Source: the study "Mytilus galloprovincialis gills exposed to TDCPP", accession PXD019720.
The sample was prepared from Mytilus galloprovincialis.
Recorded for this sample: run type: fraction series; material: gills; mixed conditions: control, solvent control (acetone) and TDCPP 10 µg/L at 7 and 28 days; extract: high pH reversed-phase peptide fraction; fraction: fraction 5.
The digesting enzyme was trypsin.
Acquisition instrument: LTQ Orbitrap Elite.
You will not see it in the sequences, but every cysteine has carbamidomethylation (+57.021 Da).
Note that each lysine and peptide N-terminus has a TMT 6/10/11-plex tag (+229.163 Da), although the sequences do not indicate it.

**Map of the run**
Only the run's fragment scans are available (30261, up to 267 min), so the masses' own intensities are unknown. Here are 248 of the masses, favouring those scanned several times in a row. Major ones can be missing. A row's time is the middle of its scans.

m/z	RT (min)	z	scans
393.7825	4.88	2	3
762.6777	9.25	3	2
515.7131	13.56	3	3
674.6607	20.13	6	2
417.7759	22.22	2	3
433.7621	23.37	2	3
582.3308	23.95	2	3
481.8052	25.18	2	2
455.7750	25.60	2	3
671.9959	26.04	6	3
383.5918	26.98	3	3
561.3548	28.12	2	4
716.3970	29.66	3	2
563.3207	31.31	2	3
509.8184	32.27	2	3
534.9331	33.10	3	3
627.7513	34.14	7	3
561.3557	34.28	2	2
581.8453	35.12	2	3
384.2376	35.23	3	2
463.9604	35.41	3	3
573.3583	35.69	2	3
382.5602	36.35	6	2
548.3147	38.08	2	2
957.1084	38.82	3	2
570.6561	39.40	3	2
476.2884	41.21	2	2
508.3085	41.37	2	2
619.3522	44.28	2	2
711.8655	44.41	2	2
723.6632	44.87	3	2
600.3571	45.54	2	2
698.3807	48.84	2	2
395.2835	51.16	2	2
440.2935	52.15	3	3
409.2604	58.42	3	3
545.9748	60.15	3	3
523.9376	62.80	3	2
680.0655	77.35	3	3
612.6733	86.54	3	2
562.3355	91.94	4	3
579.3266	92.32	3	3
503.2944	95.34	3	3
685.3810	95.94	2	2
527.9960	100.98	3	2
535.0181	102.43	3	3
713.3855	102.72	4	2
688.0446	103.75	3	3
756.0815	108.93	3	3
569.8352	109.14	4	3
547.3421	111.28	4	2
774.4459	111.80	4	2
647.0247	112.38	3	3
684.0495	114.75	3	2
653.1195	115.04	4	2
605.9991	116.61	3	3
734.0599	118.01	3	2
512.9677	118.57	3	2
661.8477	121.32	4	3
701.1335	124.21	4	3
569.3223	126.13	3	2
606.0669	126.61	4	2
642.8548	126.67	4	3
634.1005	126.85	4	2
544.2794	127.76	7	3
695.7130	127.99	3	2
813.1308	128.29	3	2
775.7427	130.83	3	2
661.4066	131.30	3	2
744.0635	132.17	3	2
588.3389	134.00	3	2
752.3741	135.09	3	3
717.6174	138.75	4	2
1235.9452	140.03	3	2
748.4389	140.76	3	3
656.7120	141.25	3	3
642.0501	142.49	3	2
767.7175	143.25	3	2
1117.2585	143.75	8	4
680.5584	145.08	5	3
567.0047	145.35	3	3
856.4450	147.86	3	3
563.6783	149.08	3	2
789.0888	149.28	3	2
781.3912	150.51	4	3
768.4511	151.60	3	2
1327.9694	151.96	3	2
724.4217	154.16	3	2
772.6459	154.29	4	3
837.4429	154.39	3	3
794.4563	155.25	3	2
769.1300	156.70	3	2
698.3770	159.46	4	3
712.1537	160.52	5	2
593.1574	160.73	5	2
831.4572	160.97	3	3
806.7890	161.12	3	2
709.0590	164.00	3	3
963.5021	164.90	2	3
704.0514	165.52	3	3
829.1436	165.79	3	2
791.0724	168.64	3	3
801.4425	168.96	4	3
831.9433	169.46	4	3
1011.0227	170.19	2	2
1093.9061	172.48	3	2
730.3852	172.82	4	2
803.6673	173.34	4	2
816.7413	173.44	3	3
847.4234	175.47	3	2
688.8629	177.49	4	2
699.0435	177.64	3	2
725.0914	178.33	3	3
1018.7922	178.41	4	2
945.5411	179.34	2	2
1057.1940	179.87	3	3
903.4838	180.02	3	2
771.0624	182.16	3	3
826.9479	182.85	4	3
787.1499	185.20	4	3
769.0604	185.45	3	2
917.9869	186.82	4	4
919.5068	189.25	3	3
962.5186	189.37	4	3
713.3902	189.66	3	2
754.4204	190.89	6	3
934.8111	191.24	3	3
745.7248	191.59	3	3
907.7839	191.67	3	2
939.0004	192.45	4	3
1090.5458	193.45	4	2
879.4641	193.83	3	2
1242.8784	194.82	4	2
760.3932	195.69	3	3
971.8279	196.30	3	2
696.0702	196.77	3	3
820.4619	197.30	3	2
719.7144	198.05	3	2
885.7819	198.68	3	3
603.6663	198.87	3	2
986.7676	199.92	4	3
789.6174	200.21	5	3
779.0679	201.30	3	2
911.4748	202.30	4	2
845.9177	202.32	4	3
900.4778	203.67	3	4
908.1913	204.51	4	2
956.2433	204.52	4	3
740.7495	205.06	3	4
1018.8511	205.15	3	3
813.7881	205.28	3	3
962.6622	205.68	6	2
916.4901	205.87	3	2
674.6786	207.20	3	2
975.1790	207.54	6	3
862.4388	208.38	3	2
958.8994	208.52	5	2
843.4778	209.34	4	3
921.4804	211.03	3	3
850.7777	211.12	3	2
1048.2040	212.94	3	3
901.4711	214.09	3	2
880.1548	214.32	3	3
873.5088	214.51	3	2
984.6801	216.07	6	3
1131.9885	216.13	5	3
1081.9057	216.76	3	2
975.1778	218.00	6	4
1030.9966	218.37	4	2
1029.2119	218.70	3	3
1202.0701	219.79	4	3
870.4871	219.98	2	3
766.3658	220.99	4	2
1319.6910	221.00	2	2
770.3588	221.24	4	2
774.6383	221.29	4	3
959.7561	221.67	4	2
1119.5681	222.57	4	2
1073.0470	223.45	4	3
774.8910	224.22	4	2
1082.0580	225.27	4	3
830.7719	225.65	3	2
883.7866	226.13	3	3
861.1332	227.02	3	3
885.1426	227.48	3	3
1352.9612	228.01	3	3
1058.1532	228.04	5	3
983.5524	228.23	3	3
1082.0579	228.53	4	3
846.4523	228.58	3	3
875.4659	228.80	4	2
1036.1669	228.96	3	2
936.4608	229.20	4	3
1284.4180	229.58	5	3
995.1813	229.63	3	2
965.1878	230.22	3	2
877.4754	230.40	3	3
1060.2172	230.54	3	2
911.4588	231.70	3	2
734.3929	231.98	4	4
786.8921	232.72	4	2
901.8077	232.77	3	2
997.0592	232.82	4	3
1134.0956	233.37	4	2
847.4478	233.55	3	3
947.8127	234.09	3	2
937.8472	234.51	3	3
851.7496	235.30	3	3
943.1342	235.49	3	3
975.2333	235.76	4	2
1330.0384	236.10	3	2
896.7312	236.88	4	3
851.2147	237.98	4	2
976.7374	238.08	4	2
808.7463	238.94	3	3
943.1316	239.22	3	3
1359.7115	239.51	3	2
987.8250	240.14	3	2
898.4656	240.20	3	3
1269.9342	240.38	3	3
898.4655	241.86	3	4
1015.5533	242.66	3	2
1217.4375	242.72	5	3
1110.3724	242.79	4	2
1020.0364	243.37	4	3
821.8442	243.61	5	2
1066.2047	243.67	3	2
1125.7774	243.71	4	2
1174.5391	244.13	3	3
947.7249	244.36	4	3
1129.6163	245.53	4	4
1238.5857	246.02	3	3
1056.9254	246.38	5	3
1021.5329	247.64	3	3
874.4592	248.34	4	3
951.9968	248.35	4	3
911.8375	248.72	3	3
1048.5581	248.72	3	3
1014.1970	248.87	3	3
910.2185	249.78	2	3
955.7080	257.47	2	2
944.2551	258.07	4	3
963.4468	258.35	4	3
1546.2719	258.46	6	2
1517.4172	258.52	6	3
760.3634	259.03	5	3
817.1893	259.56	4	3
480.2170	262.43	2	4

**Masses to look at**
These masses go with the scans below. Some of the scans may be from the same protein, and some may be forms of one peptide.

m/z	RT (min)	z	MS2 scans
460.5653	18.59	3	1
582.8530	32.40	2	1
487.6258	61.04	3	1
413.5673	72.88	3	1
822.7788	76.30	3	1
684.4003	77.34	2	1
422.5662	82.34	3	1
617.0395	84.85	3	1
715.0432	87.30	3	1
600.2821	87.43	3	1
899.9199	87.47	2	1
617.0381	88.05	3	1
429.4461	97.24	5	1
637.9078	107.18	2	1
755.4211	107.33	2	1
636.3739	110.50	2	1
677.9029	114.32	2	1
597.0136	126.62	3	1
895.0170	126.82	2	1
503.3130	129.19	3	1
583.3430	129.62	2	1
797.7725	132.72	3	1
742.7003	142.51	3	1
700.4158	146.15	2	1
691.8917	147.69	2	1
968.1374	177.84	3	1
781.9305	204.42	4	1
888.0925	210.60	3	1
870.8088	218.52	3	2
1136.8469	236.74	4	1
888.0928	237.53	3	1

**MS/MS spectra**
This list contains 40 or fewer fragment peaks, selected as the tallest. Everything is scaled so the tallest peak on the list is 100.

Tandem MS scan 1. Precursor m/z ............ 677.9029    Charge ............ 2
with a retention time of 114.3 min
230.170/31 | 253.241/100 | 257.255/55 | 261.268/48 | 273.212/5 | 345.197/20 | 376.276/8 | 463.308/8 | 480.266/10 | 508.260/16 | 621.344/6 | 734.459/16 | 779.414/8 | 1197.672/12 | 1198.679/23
Fragment annotation: 230.170 (intact tag); 345.197 (b1); 734.459 (y5); 508.260 (b2); 480.266 (a2); 463.308 (y2); 376.276 (y1); 779.414 (b5); 621.344 (b3)
Matches:
* DYIGTLSK (confident)
Protein: Metalloendopeptidase (MGAL_10B021822, A0A8B6HP21)

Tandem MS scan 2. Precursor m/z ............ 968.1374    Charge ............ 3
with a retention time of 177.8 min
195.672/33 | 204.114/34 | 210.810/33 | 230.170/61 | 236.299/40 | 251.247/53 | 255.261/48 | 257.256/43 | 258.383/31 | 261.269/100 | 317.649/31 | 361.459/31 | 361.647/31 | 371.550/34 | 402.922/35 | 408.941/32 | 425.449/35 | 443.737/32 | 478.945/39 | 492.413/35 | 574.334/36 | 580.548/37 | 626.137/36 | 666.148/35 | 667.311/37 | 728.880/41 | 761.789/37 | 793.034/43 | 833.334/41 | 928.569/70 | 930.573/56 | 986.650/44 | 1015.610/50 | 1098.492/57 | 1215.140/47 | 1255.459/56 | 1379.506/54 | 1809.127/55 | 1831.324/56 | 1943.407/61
Fragment annotation: 928.569 (y7); 230.170 (intact tag); 1098.492 (b7); 667.311 (b3)
Matches:
* YCNLCSAVCDTICQPGGILDK (possible)
Protein: Sarcoplasmic reticulum histidine-rich calcium-binding protein (MGAL_10B062882, A0A8B6BNY1), if the peptide is right

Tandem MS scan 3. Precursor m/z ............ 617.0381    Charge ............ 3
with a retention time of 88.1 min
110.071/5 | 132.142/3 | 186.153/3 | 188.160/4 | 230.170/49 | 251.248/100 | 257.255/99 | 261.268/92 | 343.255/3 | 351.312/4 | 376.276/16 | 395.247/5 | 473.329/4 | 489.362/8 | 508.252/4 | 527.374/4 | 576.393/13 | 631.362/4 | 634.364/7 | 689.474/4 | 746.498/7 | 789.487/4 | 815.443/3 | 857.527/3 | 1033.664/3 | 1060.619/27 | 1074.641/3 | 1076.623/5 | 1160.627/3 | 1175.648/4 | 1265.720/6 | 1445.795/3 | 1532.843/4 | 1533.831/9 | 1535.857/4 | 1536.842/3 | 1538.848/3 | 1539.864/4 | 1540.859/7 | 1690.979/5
Fragment annotation: 230.170 (intact tag); 1060.619 (y8); 376.276 (y1); 576.393 (y3); 489.362 (y2); 746.498 (y5); 395.247 (b3++); 1175.648 (y9); 789.487 (b3); 689.474 (y4); 857.527 (y6-NH3); 1160.627 (b7)
Matches:
* SKN[+0.9840]GEQGLSLK (confident)
Protein: Metalloendopeptidase (MGAL_10B021822, A0A8B6HP21)

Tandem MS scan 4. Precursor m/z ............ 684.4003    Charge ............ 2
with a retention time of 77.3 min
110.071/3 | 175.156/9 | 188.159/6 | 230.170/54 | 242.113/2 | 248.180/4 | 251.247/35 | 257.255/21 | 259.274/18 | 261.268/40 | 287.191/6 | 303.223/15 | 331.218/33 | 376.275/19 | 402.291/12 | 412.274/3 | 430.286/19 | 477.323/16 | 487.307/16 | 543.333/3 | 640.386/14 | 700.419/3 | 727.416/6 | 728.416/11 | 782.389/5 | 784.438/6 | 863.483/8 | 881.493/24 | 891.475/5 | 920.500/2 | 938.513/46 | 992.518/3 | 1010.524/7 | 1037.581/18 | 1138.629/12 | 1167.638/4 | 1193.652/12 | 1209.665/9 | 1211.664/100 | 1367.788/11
Fragment annotation: 230.170 (intact tag); 938.513 (y7); 331.218 (b1); 881.493 (y6); 376.275 (y1); 430.286 (b2); 1037.581 (y8); 477.323 (y2); 487.307 (b3); 303.223 (a1); 640.386 (y3); 402.291 (a2); 728.416 (b6); 1367.788 (prec); 863.483 (y6-H2O); 784.438 (y5); 727.416 (y4); 891.475 (b7); 992.518 (b8); 700.419 (a6); 412.274 (b2-H2O); 242.113 (PGS internal); 920.500 (y7-H2O)
Matches:
* TVGPGSYTK (confident)
Protein: Uncharacterized protein (MGAL_10B011962, A0A8B6DBQ6)

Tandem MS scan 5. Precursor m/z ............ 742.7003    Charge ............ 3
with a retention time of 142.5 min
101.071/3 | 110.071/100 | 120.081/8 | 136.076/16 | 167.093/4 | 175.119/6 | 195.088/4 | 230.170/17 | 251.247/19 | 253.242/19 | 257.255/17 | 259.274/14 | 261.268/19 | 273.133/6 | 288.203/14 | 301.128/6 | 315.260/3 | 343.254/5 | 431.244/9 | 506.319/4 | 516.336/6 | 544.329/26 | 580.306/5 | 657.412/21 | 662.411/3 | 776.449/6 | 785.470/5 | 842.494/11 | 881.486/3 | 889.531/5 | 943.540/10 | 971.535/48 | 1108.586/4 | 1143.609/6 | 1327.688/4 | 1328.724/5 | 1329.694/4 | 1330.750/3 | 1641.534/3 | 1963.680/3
Fragment annotation: 110.071 (H immonium); 971.535 (b8); 544.329 (b4); 657.412 (b5); 230.170 (intact tag); 136.076 (Y immonium); 842.494 (b7); 943.540 (a8); 431.244 (b3); 120.081 (F immonium); 301.128 (HY internal); 516.336 (a4); 273.133 (HY-CO internal); 785.470 (b6); 1108.586 (b9); 195.088 (GH internal); 167.093 (GH-CO internal); 101.071 (Q immonium)
Matches:
* GSGLLQGEHYTMFSGHYI (probable)
Protein: Putative C1q domain containing protein MgC1q11 (MgC1q11, F0V448)

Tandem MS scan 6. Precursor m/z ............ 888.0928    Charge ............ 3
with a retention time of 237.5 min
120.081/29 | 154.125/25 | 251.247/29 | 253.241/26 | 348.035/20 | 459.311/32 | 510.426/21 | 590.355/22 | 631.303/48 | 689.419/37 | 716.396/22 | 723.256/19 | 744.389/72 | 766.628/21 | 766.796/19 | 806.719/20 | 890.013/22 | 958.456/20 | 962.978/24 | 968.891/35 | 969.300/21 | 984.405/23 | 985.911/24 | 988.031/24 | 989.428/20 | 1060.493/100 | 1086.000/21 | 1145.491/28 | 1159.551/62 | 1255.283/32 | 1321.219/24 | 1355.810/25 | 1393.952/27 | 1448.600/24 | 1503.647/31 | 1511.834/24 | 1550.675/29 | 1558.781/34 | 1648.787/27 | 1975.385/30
Fragment annotation: 1060.493 (b8); 744.389 (b5); 1159.551 (b9); 631.303 (b4); 120.081 (F immonium); 1550.675 (b12); 716.396 (a5)
Matches:
* SCPGISNDVFEDLM[+15.9949]DVMMK (unlikely)
* SCPGISNDVFEDLMDVM[+15.9949]MK (unlikely)
* SCPGISNDVFEDLMDVMM[+15.9949]K (unlikely)
Protein: Putative C1q domain containing protein MgC1q11 (MgC1q11, F0V448)

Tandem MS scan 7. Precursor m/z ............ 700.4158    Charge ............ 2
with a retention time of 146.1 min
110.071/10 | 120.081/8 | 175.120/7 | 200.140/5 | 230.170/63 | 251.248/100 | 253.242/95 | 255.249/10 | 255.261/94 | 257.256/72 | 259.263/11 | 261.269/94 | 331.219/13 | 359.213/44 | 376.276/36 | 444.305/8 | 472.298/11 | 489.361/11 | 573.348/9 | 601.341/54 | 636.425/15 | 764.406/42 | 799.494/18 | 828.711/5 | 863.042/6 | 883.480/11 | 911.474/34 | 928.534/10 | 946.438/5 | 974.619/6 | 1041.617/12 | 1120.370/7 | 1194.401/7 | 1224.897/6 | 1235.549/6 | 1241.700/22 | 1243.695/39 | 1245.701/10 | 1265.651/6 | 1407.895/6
Fragment annotation: 230.170 (intact tag); 601.341 (b3); 359.213 (b1); 764.406 (b4); 376.276 (y1); 911.474 (b5); 799.494 (y4); 636.425 (y3); 331.219 (a1); 1041.617 (y6); 489.361 (y2); 883.480 (a5); 472.298 (b2); 928.534 (y5); 573.348 (a3); 444.305 (a2); 120.081 (F immonium)
Matches:
* EIEYFIK (likely)
* ELEYFLK (unlikely)
Protein: Calmodulin (MGAL_10B073300, A0A8B6DUX9)

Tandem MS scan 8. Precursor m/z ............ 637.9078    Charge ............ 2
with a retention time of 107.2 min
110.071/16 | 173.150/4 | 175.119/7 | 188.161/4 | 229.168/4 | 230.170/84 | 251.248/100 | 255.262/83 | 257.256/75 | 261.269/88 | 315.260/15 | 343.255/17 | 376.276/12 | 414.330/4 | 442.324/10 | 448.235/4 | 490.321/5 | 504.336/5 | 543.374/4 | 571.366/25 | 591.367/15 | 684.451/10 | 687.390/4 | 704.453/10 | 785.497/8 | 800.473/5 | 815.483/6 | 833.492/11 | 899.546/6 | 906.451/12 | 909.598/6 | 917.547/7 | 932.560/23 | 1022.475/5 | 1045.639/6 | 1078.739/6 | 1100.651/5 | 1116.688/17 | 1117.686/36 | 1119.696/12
Fragment annotation: 230.170 (intact tag); 571.366 (b3); 932.560 (y6); 343.255 (b1); 315.260 (a1); 591.367 (y3); 376.276 (y1); 833.492 (y5); 704.453 (y4); 442.324 (b2); 684.451 (b4); 785.497 (b5); 815.483 (y5-H2O); 899.546 (b6); 490.321 (y2); 414.330 (a2); 543.374 (a3)
Matches:
* IVEITNK (confident)
Protein: Cilia- and flagella-associated protein 44 (MGAL_10B009366, A0A8B6HGZ8)

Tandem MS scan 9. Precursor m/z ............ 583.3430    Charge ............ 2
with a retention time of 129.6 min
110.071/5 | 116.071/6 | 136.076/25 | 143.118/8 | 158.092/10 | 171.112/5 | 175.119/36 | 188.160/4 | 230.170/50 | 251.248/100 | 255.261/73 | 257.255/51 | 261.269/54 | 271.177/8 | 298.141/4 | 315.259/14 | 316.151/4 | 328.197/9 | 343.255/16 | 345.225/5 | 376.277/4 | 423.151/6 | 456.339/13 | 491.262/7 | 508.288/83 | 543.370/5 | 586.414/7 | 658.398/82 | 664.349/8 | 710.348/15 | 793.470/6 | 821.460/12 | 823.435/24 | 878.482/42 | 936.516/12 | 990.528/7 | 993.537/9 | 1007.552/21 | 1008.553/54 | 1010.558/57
Fragment annotation: 508.288 (y4); 658.398 (b4); 230.170 (intact tag); 878.482 (b6); 175.119 (y1); 136.076 (Y immonium); 823.435 (y7); 343.255 (b1); 710.348 (y6); 315.259 (a1); 456.339 (b2); 821.460 (b5); 158.092 (y1-NH3); 328.197 (y3-NH3); 271.177 (y2-NH3); 143.118 (GI-CO internal); 491.262 (y4-NH3); 793.470 (a5); 423.151 (SDYG internal); 345.225 (y3); 543.370 (b3); 171.112 (GI internal); 316.151 (LSD internal); 298.141 (LSD-H2O internal)
Matches:
* LLSDYGIR (confident)
Protein: Uncharacterized protein (MGAL_10B059456, A0A8B6EXX5)

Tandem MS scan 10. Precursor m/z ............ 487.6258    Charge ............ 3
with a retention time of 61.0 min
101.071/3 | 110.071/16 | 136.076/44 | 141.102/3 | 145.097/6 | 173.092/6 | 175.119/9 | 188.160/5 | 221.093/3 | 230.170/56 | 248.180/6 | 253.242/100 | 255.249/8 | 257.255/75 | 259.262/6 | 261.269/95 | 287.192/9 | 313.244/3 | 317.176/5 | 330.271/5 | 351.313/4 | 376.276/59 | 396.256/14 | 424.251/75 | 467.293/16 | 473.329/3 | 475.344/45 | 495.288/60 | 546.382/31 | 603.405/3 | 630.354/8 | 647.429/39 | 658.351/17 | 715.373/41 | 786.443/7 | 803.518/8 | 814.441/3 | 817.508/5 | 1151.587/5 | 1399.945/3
Fragment annotation: 424.251 (b2); 495.288 (b3); 376.276 (y1); 230.170 (intact tag); 475.344 (y2); 136.076 (Y immonium); 715.373 (b5); 647.429 (y4); 546.382 (y3); 658.351 (b4); 110.071 (H immonium); 467.293 (a3); 396.256 (a2); 287.192 (b1); 630.354 (a4); 803.518 (y6); 786.443 (a6); 145.097 (TA-CO internal); 173.092 (TA internal); 221.093 (YG internal); 814.441 (b6)
Matches:
* GHAYGVTAVK (confident)
Protein: Calpain-5 (MGAL_10B035565, A0A8B6C5I5)

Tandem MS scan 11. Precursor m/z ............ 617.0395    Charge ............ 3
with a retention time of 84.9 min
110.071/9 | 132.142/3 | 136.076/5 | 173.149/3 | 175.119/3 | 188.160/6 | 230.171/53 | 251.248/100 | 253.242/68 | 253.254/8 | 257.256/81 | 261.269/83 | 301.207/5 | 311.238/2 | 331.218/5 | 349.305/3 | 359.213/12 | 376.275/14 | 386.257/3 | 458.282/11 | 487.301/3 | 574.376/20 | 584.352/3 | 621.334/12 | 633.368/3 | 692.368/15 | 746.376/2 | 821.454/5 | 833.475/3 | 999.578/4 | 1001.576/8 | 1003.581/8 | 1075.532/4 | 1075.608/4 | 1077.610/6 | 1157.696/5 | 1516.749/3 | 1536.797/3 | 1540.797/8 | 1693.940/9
Fragment annotation: 230.171 (intact tag); 574.376 (y3); 376.275 (y1); 359.213 (b1); 458.282 (b2); 136.076 (Y immonium); 331.218 (a1)
Matches:
* EVYAPEKPTK (confident)
Protein: Adenylate/nucleoside-diphosphate kinase (MGAL_10B016192, A0A8B6EXD2)

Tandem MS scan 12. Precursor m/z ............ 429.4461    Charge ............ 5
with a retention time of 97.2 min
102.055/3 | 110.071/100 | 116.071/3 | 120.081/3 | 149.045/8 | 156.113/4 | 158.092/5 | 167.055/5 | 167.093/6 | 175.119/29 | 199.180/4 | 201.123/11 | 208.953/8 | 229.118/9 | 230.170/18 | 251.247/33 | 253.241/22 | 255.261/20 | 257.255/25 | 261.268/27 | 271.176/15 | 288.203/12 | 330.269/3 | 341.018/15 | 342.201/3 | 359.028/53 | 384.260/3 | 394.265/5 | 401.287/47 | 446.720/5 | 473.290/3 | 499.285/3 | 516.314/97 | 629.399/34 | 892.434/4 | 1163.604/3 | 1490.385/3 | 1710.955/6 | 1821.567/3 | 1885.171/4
Fragment annotation: 110.071 (H immonium); 516.314 (y4); 401.287 (y3); 629.399 (y5); 175.119 (y1); 230.170 (intact tag); 271.176 (y2-NH3); 288.203 (y2); 201.123 (LD-CO internal); 229.118 (LD internal); 446.720 (b5++); 158.092 (y1-NH3); 892.434 (b5); 342.201 (LDL internal); 499.285 (y4-NH3); 384.260 (y3-NH3); 120.081 (F immonium); 473.290 (DK internal); 102.055 (E immonium)
Matches:
* FREDDKAGHLDLLR (probable)
Protein: Uncharacterized protein (MGAL_10B048713, A0A8B6BMQ0)

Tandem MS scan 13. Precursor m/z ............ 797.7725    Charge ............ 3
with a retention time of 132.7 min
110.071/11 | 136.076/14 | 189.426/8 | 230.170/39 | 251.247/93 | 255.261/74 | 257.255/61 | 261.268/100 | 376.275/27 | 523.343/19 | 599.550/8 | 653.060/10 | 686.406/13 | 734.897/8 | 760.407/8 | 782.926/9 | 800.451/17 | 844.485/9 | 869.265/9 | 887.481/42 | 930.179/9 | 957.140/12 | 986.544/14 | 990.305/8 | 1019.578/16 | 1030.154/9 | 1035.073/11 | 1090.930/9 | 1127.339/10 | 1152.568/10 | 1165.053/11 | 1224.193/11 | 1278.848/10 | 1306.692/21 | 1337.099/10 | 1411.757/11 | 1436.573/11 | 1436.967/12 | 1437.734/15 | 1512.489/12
Fragment annotation: 887.481 (y5); 230.170 (intact tag); 376.275 (y1); 1306.692 (b8); 523.343 (y2); 800.451 (y4); 1019.578 (b5); 136.076 (Y immonium); 986.544 (y6); 686.406 (y3)
Matches:
* TKSEDATDVVSNYFK (confident)
Protein: Protein TEX261 (MGAL_10B023888, A0A8B6DDI4)

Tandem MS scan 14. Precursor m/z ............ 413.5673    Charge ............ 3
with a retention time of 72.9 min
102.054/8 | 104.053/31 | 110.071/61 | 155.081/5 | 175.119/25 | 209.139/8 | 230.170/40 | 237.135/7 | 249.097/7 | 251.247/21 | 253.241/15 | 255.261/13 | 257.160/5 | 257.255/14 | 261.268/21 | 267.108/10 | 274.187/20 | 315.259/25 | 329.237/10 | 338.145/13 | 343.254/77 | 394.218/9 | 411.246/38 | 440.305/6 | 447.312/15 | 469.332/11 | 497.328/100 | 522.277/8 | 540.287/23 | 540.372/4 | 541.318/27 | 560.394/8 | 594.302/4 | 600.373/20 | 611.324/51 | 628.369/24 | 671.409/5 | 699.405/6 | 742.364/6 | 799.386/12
Fragment annotation: 497.328 (b3); 343.254 (b1); 110.071 (H immonium); 611.324 (y5); 230.170 (intact tag); 411.246 (y3); 104.053 (M immonium); 175.119 (y1); 315.259 (a1); 628.369 (b4); 540.287 (y4); 600.373 (a4); 274.187 (y2); 338.145 (AEH internal); 799.386 (y7); 469.332 (a3); 267.108 (EH internal); 394.218 (y3-NH3); 209.139 (HV-CO internal); 522.277 (y4-H2O); 102.054 (E immonium); 237.135 (HV internal); 249.097 (EH-H2O internal); 742.364 (y6); 440.305 (b2); 699.405 (b5); 257.160 (y2-NH3); 671.409 (a5); 155.081 (PG internal); 594.302 (y5-NH3)
Matches:
* LPGMAEHVR (confident)
Protein: Ubiquitin-like domain-containing protein (MGAL_10B019503, A0A8B6FCP3)

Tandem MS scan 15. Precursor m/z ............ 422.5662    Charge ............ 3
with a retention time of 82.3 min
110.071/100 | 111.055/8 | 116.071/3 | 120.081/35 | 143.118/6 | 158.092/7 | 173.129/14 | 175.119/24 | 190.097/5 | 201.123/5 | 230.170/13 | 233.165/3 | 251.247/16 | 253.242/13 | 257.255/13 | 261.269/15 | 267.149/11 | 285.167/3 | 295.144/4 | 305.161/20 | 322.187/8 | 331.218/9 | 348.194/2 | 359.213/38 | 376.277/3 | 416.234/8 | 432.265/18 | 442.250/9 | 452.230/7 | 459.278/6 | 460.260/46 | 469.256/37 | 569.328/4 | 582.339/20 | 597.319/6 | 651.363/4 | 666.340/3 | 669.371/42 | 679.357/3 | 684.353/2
Fragment annotation: 110.071 (H immonium); 460.260 (b2); 669.371 (y5); 359.213 (b1); 469.256 (y3); 120.081 (F immonium); 175.119 (y1); 582.339 (y4); 305.161 (y2-NH3); 432.265 (a2); 173.129 (SI-CO internal); 230.170 (intact tag); 267.149 (FF-CO internal); 442.250 (b2-H2O); 331.218 (a1); 322.187 (y2); 158.092 (y1-NH3); 452.230 (y3-NH3); 597.319 (b3); 201.123 (SI internal); 569.328 (a3); 295.144 (FF internal); 651.363 (y5-H2O); 666.340 (b4-H2O); 684.353 (b4); 348.194 (SIF internal)
Matches:
* ETHSIFFR (confident)
Protein: Dolichyl-diphosphooligosaccharide--protein glycosyltransferase 48 kDa subunit (MGAL_10B064846, A0A8B6EYM9)

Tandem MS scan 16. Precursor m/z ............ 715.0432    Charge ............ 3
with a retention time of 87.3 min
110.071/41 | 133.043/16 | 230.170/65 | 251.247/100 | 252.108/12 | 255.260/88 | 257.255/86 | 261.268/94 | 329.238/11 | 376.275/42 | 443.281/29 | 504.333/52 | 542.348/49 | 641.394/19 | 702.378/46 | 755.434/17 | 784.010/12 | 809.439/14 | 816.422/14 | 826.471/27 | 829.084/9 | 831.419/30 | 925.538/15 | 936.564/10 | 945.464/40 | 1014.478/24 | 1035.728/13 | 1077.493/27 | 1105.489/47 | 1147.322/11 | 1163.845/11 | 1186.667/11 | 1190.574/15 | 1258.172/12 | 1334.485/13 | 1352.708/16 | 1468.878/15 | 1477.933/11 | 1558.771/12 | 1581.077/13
Fragment annotation: 230.170 (intact tag); 504.333 (y2); 542.348 (b3); 1105.489 (b7); 702.378 (b4); 376.275 (y1); 110.071 (H immonium); 945.464 (b6); 831.419 (b5); 443.281 (b2); 826.471 (y5); 1077.493 (a7); 641.394 (y3); 755.434 (y4); 133.043 (C(cam) immonium); 925.538 (y6); 809.439 (y5-NH3); 252.108 (NH internal); 329.238 (b1)
Matches:
* VNVCENCLVANHQK (confident)
Protein: RING-type domain-containing protein (MGAL_10B011131, A0A8B6BIV0)

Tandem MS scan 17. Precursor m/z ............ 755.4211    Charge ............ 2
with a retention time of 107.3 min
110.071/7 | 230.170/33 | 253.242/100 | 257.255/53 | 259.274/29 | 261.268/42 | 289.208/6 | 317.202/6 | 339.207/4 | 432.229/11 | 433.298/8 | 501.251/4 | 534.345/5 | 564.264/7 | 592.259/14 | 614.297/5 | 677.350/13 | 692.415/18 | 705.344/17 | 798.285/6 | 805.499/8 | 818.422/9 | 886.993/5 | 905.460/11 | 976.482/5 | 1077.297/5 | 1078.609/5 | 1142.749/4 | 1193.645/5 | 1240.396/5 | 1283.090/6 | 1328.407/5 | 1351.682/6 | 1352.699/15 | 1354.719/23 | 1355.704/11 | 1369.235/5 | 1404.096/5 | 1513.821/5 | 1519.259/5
Fragment annotation: 230.170 (intact tag); 692.415 (y5); 705.344 (b4); 592.259 (b3); 677.350 (a4); 905.460 (b6); 432.229 (b2); 818.422 (b5); 805.499 (y6); 433.298 (y2); 564.264 (a3); 317.202 (b1); 289.208 (a1); 1193.645 (y9); 1078.609 (y8); 534.345 (y3)
Matches:
* SDCLLSATGK (confident)
Protein: Metalloendopeptidase (MGAL_10B021822, A0A8B6HP21)

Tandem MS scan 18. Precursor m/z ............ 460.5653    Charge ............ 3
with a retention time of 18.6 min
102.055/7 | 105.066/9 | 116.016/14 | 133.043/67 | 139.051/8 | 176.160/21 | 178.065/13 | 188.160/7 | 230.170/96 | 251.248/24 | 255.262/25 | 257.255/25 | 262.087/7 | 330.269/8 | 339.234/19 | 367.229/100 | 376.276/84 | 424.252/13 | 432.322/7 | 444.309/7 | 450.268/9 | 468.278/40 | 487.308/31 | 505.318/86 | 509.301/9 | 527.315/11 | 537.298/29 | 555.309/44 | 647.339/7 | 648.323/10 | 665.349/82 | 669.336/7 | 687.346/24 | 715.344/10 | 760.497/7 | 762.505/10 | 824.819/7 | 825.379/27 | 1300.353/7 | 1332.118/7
Fragment annotation: 367.229 (b1); 230.170 (intact tag); 505.318 (y2); 376.276 (y1); 665.349 (y3); 133.043 (C(cam) immonium); 555.309 (b3); 468.278 (b2); 487.308 (y2-H2O); 537.298 (b3-H2O); 825.379 (y4); 687.346 (a4); 339.234 (a1); 527.315 (a3); 648.323 (y3-NH3); 715.344 (b4); 450.268 (b2-H2O); 647.339 (y3-H2O); 102.055 (E immonium)
Matches:
* HTSCCEK (confident)
Protein: Fibrinogen C-terminal domain-containing protein (MGAL_10B030264, A0A8B6HQ85)

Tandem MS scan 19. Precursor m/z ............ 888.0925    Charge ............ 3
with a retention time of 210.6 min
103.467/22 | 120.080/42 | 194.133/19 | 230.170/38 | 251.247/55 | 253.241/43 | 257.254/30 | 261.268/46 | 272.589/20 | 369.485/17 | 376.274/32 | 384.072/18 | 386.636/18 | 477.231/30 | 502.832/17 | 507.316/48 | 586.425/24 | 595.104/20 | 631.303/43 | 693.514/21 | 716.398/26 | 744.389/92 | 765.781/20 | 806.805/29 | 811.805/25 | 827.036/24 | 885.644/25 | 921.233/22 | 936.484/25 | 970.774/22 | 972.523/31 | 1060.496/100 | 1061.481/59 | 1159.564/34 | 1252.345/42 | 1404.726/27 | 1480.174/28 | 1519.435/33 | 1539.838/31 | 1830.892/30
Fragment annotation: 1060.496 (b8); 744.389 (b5); 507.316 (y2); 631.303 (b4); 120.080 (F immonium); 230.170 (intact tag); 1159.564 (b9); 376.274 (y1); 477.231 (b2); 716.398 (a5)
Matches:
* SCPGISNDVFEDLM[+15.9949]DVMMK (possible)
* SCPGISNDVFEDLMDVM[+15.9949]MK (possible)
Protein: Putative C1q domain containing protein MgC1q11 (MgC1q11, F0V448)

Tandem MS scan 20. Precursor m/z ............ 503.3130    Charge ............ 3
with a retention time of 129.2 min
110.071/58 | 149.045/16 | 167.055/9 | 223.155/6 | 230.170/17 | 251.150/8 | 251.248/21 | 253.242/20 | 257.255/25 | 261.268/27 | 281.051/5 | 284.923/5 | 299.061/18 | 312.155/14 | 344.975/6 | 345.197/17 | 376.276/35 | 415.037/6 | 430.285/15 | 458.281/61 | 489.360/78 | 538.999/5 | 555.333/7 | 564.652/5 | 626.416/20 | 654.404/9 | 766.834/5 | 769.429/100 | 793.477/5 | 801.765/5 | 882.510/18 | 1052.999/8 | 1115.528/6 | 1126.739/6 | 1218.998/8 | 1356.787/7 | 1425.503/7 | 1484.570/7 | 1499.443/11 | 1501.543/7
Fragment annotation: 769.429 (b5); 489.360 (y2); 458.281 (b2); 110.071 (H immonium); 376.276 (y1); 626.416 (y3); 882.510 (b6); 345.197 (b1); 230.170 (intact tag); 430.285 (a2); 312.155 (PVD internal); 654.404 (b4); 251.150 (LH internal); 555.333 (b3); 223.155 (LH-CO internal)
Matches:
* DLPVDLHIK (confident)
Protein: Bardet-Biedl syndrome 2 protein homolog (MGAL_10B083763, A0A8B6F267)

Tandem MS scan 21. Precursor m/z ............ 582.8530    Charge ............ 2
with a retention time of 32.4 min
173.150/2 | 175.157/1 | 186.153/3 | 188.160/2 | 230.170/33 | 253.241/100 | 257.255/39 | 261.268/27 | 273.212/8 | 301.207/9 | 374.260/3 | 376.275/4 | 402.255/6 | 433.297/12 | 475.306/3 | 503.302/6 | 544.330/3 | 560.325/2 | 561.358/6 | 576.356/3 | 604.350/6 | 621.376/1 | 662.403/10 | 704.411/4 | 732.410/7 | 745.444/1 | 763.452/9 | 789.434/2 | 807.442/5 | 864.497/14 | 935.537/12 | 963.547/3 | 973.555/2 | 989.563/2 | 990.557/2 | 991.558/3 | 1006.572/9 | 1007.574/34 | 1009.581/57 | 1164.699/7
Fragment annotation: 230.170 (intact tag); 864.497 (y6); 433.297 (y2); 662.403 (y4); 301.207 (b1); 763.452 (y5); 273.212 (a1); 1164.699 (prec); 732.410 (b5); 503.302 (b3); 402.255 (b2); 561.358 (y3); 604.350 (b4); 376.275 (y1); 704.411 (a5); 374.260 (a2); 544.330 (y3-NH3); 475.306 (a3); 576.356 (a4); 789.434 (b6); 745.444 (y5-H2O)
Matches:
* ATTTQGK (confident)
Protein: Metalloendopeptidase (MGAL_10B021822, A0A8B6HP21)

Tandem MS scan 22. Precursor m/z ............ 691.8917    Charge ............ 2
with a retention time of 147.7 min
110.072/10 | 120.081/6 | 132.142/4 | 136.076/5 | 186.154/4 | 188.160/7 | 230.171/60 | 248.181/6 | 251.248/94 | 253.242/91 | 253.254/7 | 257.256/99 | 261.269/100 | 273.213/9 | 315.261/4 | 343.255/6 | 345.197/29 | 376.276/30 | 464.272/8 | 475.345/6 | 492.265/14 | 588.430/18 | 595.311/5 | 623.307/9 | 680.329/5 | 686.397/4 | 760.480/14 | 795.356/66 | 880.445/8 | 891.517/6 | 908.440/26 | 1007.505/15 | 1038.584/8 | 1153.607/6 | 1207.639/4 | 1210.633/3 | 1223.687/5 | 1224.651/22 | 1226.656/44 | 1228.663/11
Fragment annotation: 795.356 (b5); 230.171 (intact tag); 376.276 (y1); 345.197 (b1); 908.440 (b6); 588.430 (y3); 1007.505 (b7); 492.265 (b2); 760.480 (y5); 623.307 (b3); 880.445 (a6); 1038.584 (y7); 464.272 (a2); 475.345 (y2); 120.081 (F immonium); 891.517 (y6); 595.311 (a3); 680.329 (b4)
Matches:
* DFMGDLVK (confident)
Protein: VHS domain-containing protein (MGAL_10B055244, A0A8B6DJ40)

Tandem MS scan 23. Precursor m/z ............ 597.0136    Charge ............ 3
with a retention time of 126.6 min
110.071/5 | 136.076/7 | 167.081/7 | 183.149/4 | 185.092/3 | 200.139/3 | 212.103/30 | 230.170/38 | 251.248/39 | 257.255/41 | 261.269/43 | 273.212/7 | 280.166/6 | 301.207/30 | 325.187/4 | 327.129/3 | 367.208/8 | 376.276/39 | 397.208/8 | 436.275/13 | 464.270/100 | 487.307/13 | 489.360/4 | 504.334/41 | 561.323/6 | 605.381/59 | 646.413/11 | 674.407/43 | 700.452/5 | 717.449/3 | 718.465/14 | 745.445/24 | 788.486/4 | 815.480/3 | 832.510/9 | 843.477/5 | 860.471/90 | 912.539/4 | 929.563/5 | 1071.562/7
Fragment annotation: 464.270 (b2); 860.471 (b6); 605.381 (y3); 674.407 (b4); 504.334 (y2); 376.276 (y1); 230.170 (intact tag); 301.207 (b1); 212.103 (PN internal); 745.445 (b5); 718.465 (y4); 436.275 (a2); 487.307 (y2-NH3); 646.413 (a4); 832.510 (y5); 397.208 (PLAD internal); 273.212 (a1); 136.076 (Y immonium); 1071.562 (b8); 561.323 (b3); 929.563 (y6); 700.452 (y4-H2O); 325.187 (PNL internal); 912.539 (y6-NH3); 815.480 (y5-NH3); 717.449 (a5); 327.129 (DPN internal)
Matches:
* AYPLADPNLTQK (confident)
Protein: Hexosyltransferase (MGAL_10B061145, A0A8B6H139)

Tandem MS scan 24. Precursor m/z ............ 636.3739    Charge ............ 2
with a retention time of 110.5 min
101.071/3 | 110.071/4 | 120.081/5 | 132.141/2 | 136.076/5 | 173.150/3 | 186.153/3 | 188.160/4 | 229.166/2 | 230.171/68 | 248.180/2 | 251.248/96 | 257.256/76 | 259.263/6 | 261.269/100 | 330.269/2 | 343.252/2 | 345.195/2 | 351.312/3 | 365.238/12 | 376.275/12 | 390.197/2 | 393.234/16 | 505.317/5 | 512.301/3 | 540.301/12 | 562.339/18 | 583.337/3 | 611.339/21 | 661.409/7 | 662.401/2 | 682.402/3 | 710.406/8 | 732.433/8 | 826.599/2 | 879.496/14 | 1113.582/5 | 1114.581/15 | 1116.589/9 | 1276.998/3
Fragment annotation: 230.171 (intact tag); 611.339 (b3); 562.339 (y3); 393.234 (b1); 376.275 (y1); 540.301 (b2); 365.238 (a1); 710.406 (b4); 661.409 (y4); 136.076 (Y immonium); 505.317 (y2); 120.081 (F immonium); 512.301 (a2)
Matches:
* YFAVGEK (confident)
Protein: Cilia- and flagella-associated protein 44 (MGAL_10B009366, A0A8B6HGZ8)

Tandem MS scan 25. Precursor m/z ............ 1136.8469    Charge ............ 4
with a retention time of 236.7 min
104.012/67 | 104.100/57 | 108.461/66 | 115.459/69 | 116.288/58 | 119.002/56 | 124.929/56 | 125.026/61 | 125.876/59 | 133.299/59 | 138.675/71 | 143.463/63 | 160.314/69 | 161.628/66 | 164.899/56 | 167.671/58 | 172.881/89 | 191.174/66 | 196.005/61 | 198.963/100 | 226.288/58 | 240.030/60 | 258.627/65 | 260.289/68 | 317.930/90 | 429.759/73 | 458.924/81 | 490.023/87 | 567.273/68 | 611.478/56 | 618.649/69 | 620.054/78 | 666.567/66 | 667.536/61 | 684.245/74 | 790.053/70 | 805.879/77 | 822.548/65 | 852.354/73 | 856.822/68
Fragment annotation: none
Matches: unassigned

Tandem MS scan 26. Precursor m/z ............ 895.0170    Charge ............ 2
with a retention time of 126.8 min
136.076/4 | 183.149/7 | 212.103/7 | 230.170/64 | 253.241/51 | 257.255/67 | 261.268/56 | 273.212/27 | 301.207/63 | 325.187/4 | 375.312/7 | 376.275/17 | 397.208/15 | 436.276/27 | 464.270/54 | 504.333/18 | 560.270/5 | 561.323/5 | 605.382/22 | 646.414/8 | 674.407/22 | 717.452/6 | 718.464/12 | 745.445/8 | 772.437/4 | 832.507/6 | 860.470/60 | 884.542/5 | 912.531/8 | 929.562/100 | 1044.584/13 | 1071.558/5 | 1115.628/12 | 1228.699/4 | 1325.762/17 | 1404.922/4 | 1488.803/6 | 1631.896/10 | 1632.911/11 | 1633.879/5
The same neutral mass as scan 23, in a different charge state and at about the same time. Shared peaks include that scan's b6, b8, y1, y2, y3, y4, y5 and y6.
Fragment annotation: 929.562 (y6); 230.170 (intact tag); 301.207 (b1); 860.470 (b6); 464.270 (b2); 273.212 (a1); 436.276 (a2); 605.382 (y3); 674.407 (b4); 504.333 (y2); 376.275 (y1); 1325.762 (y10); 397.208 (PLAD internal); 1044.584 (y7); 718.464 (y4); 1115.628 (y8); 646.414 (a4); 745.445 (b5); 912.531 (y6-NH3); 212.103 (PN internal); 832.507 (y5); 717.452 (a5); 1071.558 (b8); 561.323 (b3); 325.187 (PNL internal); 136.076 (Y immonium); 1228.699 (y9)
Matches:
* AYPLADPNLTQK (confident)
Protein: Hexosyltransferase (MGAL_10B061145, A0A8B6H139)

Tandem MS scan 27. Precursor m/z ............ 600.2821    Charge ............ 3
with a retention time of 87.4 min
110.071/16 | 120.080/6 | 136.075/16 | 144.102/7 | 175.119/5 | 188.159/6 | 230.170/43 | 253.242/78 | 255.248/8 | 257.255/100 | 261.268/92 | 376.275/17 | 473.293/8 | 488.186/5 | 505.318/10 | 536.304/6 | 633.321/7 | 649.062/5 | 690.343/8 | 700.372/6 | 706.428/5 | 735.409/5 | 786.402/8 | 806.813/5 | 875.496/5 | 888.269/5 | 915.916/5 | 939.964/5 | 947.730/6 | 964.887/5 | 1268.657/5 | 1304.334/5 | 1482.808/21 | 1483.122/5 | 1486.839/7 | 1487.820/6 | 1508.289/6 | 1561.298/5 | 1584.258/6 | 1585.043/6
Fragment annotation: 230.170 (intact tag); 376.275 (y1); 136.075 (Y immonium); 786.402 (y4); 473.293 (b3); 690.343 (b5); 633.321 (b4); 536.304 (y2)
Matches:
* GSVCGYCSYCK (probable)
Protein: Sarcoplasmic reticulum histidine-rich calcium-binding protein (MGAL_10B062882, A0A8B6BNY1)

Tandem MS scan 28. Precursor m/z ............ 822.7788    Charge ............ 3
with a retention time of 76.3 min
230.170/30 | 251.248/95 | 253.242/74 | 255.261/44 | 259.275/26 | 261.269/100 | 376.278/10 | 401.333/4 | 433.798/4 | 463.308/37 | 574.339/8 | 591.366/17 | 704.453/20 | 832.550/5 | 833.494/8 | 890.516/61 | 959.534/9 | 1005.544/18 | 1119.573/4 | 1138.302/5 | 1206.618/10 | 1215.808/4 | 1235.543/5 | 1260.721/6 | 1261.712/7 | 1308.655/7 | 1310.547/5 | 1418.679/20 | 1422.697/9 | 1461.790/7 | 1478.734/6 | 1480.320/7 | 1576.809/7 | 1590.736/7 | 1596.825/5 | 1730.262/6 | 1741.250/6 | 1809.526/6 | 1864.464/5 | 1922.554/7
Fragment annotation: 890.516 (y6); 463.308 (y2); 230.170 (intact tag); 704.453 (y4); 1005.544 (y7); 591.366 (y3); 1206.618 (y9); 376.278 (y1); 574.339 (y3-NH3); 833.494 (y5); 1576.809 (b10); 1461.790 (b9); 1260.721 (b7); 1478.734 (y12); 832.550 (a3); 1119.573 (y8)
Matches:
* LKCQSGQSNN[+0.9840]GELQSK (confident)
Protein: Putative C1q domain containing protein MgC1q11 (MgC1q11, F0V448)

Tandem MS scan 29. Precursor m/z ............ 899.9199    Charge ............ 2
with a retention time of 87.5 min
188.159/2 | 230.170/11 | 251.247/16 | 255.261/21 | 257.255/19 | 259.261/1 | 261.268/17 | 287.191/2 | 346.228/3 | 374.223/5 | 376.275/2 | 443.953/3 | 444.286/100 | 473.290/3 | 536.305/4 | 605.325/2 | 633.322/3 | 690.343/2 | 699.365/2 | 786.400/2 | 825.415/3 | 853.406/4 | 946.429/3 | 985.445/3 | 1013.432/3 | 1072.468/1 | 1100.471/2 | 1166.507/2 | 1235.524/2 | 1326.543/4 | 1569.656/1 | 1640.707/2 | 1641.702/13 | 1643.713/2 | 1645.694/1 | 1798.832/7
Same neutral mass as scan 27, at another charge and at about the same time. The peaks in common include scan 27's b3, b4, b5, y1, y2 and y4.
Fragment annotation: 230.170 (intact tag); 1798.832 (prec); 374.223 (b2); 853.406 (b6); 1326.543 (y8); 536.305 (y2); 946.429 (y5); 825.415 (a6); 1013.432 (b7); 473.290 (b3); 346.228 (a2); 633.322 (b4); 985.445 (a7); 1100.471 (b8); 690.343 (b5); 1166.507 (y7); 605.325 (a4); 786.400 (y4); 376.275 (y1); 287.191 (b1); 699.365 (y3); 1072.468 (a8)
Matches:
* GSVCGYCSYCK (confident)
Protein: Sarcoplasmic reticulum histidine-rich calcium-binding protein (MGAL_10B062882, A0A8B6BNY1)

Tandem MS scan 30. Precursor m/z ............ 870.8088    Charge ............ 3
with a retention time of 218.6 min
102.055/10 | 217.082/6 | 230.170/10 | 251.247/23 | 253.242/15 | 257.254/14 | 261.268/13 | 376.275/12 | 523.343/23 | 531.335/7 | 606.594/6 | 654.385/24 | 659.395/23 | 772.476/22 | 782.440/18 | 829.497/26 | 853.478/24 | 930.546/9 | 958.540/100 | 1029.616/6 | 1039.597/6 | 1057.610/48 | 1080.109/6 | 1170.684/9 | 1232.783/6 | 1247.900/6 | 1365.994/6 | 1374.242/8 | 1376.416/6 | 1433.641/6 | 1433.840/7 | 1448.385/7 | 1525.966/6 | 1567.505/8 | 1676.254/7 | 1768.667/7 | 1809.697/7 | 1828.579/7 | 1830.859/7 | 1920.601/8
Fragment annotation: 958.540 (b7); 1057.610 (b8); 829.497 (b6); 654.385 (y3); 853.478 (y5); 659.395 (b4); 523.343 (y2); 772.476 (b5); 782.440 (y4); 376.275 (y1); 102.055 (E immonium); 230.170 (intact tag); 930.546 (a7); 1170.684 (b9); 531.335 (b3); 217.082 (SE internal); 1029.616 (a8); 1039.597 (b8-H2O)
Matches:
* VTTQLGEVLSEEELAQMFK (confident)
Protein: Calmodulin (MGAL_10B073300, A0A8B6DUX9)

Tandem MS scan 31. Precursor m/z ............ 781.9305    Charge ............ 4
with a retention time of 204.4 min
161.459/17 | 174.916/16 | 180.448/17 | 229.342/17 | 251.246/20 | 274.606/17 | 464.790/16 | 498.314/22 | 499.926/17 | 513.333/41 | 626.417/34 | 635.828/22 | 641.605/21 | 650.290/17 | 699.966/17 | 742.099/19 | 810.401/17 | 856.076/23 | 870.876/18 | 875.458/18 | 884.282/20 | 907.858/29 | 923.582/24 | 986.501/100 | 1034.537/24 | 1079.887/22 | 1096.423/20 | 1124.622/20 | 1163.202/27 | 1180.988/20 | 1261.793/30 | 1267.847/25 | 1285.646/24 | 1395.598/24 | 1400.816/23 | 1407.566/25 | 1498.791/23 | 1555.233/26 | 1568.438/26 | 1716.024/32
Fragment annotation: 986.501 (b7); 513.333 (y2); 626.417 (y3); 1285.646 (b10); 923.582 (y6)
Matches:
* VGLDQEDVAEVLSLGSLSCPTVIHK (possible)
Protein: Cytokine-like nuclear factor N-PAC (MGAL_10B076947, A0A8B6GPA0), if the peptide is right

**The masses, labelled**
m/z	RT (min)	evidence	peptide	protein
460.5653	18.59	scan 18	HTSCCEK	Fibrinogen C-terminal domain-containing protein (A0A8B6HQ85)
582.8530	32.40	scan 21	ATTTQGK	Metalloendopeptidase (A0A8B6HP21)
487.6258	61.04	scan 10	GHAYGVTAVK	Calpain-5 (A0A8B6C5I5)
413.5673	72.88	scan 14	LPGMAEHVR	Ubiquitin-like domain-containing protein (A0A8B6FCP3)
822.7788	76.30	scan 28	LKCQSGQSNN[+0.9840]GELQSK	MgC1q11
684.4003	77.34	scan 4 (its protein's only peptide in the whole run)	TVGPGSYTK	Uncharacterized protein (A0A8B6DBQ6) (rests on one peptide)
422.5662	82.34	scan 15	ETHSIFFR	Dolichyl-diphosphooligosaccharide--protein glycosyltransferase 48 kDa subunit (A0A8B6EYM9)
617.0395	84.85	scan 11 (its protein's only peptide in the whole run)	EVYAPEKPTK	Adenylate/nucleoside-diphosphate kinase (A0A8B6EXD2) (rests on one peptide)
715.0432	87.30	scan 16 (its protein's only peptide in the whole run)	VNVCENCLVANHQK	RING-type domain-containing protein (A0A8B6BIV0) (rests on one peptide)
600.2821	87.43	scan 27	GSVCGYCSYCK	Sarcoplasmic reticulum histidine-rich calcium-binding protein (A0A8B6BNY1)
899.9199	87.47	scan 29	GSVCGYCSYCK	Sarcoplasmic reticulum histidine-rich calcium-binding protein (A0A8B6BNY1)
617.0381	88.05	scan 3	SKN[+0.9840]GEQGLSLK	Metalloendopeptidase (A0A8B6HP21)
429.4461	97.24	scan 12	FREDDKAGHLDLLR	Uncharacterized protein (A0A8B6BMQ0)
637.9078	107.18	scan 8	IVEITNK	Cilia- and flagella-associated protein 44 (A0A8B6HGZ8)
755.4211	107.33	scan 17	SDCLLSATGK	Metalloendopeptidase (A0A8B6HP21)
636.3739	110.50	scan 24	YFAVGEK	Cilia- and flagella-associated protein 44 (A0A8B6HGZ8)
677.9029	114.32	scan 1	DYIGTLSK	Metalloendopeptidase (A0A8B6HP21)
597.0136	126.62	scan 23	AYPLADPNLTQK	Hexosyltransferase (A0A8B6H139)
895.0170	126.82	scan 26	AYPLADPNLTQK	Hexosyltransferase (A0A8B6H139)
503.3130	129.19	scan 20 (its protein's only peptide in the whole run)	DLPVDLHIK	Bardet-Biedl syndrome 2 protein homolog (A0A8B6F267) (rests on one peptide)
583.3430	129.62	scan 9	LLSDYGIR	Uncharacterized protein (A0A8B6EXX5)
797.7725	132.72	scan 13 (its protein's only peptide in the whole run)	TKSEDATDVVSNYFK	Protein TEX261 (A0A8B6DDI4) (rests on one peptide)
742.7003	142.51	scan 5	GSGLLQGEHYTMFSGHYI	MgC1q11
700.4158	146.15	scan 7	EIEYFIK (I or L uncertain)	Calmodulin (A0A8B6DUX9)
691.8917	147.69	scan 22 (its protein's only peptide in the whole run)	DFMGDLVK	VHS domain-containing protein (A0A8B6DJ40) (rests on one peptide)
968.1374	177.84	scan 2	YCNLCSAVCDTICQPGGILDK (uncertain)	Sarcoplasmic reticulum histidine-rich calcium-binding protein (A0A8B6BNY1), if the peptide is right
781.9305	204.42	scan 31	VGLDQEDVAEVLSLGSLSCPTVIHK (uncertain)	Cytokine-like nuclear factor N-PAC (A0A8B6GPA0), if the peptide is right
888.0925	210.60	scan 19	SCPGISNDVFEDLM[+15.9949]DVMMK (site uncertain)	MgC1q11
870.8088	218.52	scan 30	VTTQLGEVLSEEELAQMFK	Calmodulin (A0A8B6DUX9)
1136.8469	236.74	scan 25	unknown	-
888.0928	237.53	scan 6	SCPGISNDVFEDLM[+15.9949]DVMMK (site uncertain)	MgC1q11

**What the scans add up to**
- Scans 1, 3, 17 and 21: 4 peptides of Metalloendopeptidase (MGAL_10B021822, A0A8B6HP21). These scans cover residues 226-236, 705-722 and 800-806 of its 1432 residues.
- Scans 5, 6, 19 and 28: 3 peptides of Putative C1q domain containing protein MgC1q11 (MgC1q11, F0V448). These scans cover residues 20-54 and 162-179 of its 179 residues.
- Scans 7 and 30: 2 peptides of Calmodulin (MGAL_10B073300, A0A8B6DUX9). These scans cover residues 47-53 and 112-130 of its 189 residues.
- Scans 8 and 24: 2 peptides of Cilia- and flagella-associated protein 44 (MGAL_10B009366, A0A8B6HGZ8). These scans cover residues 113-119 and 1346-1352 of its 1758 residues.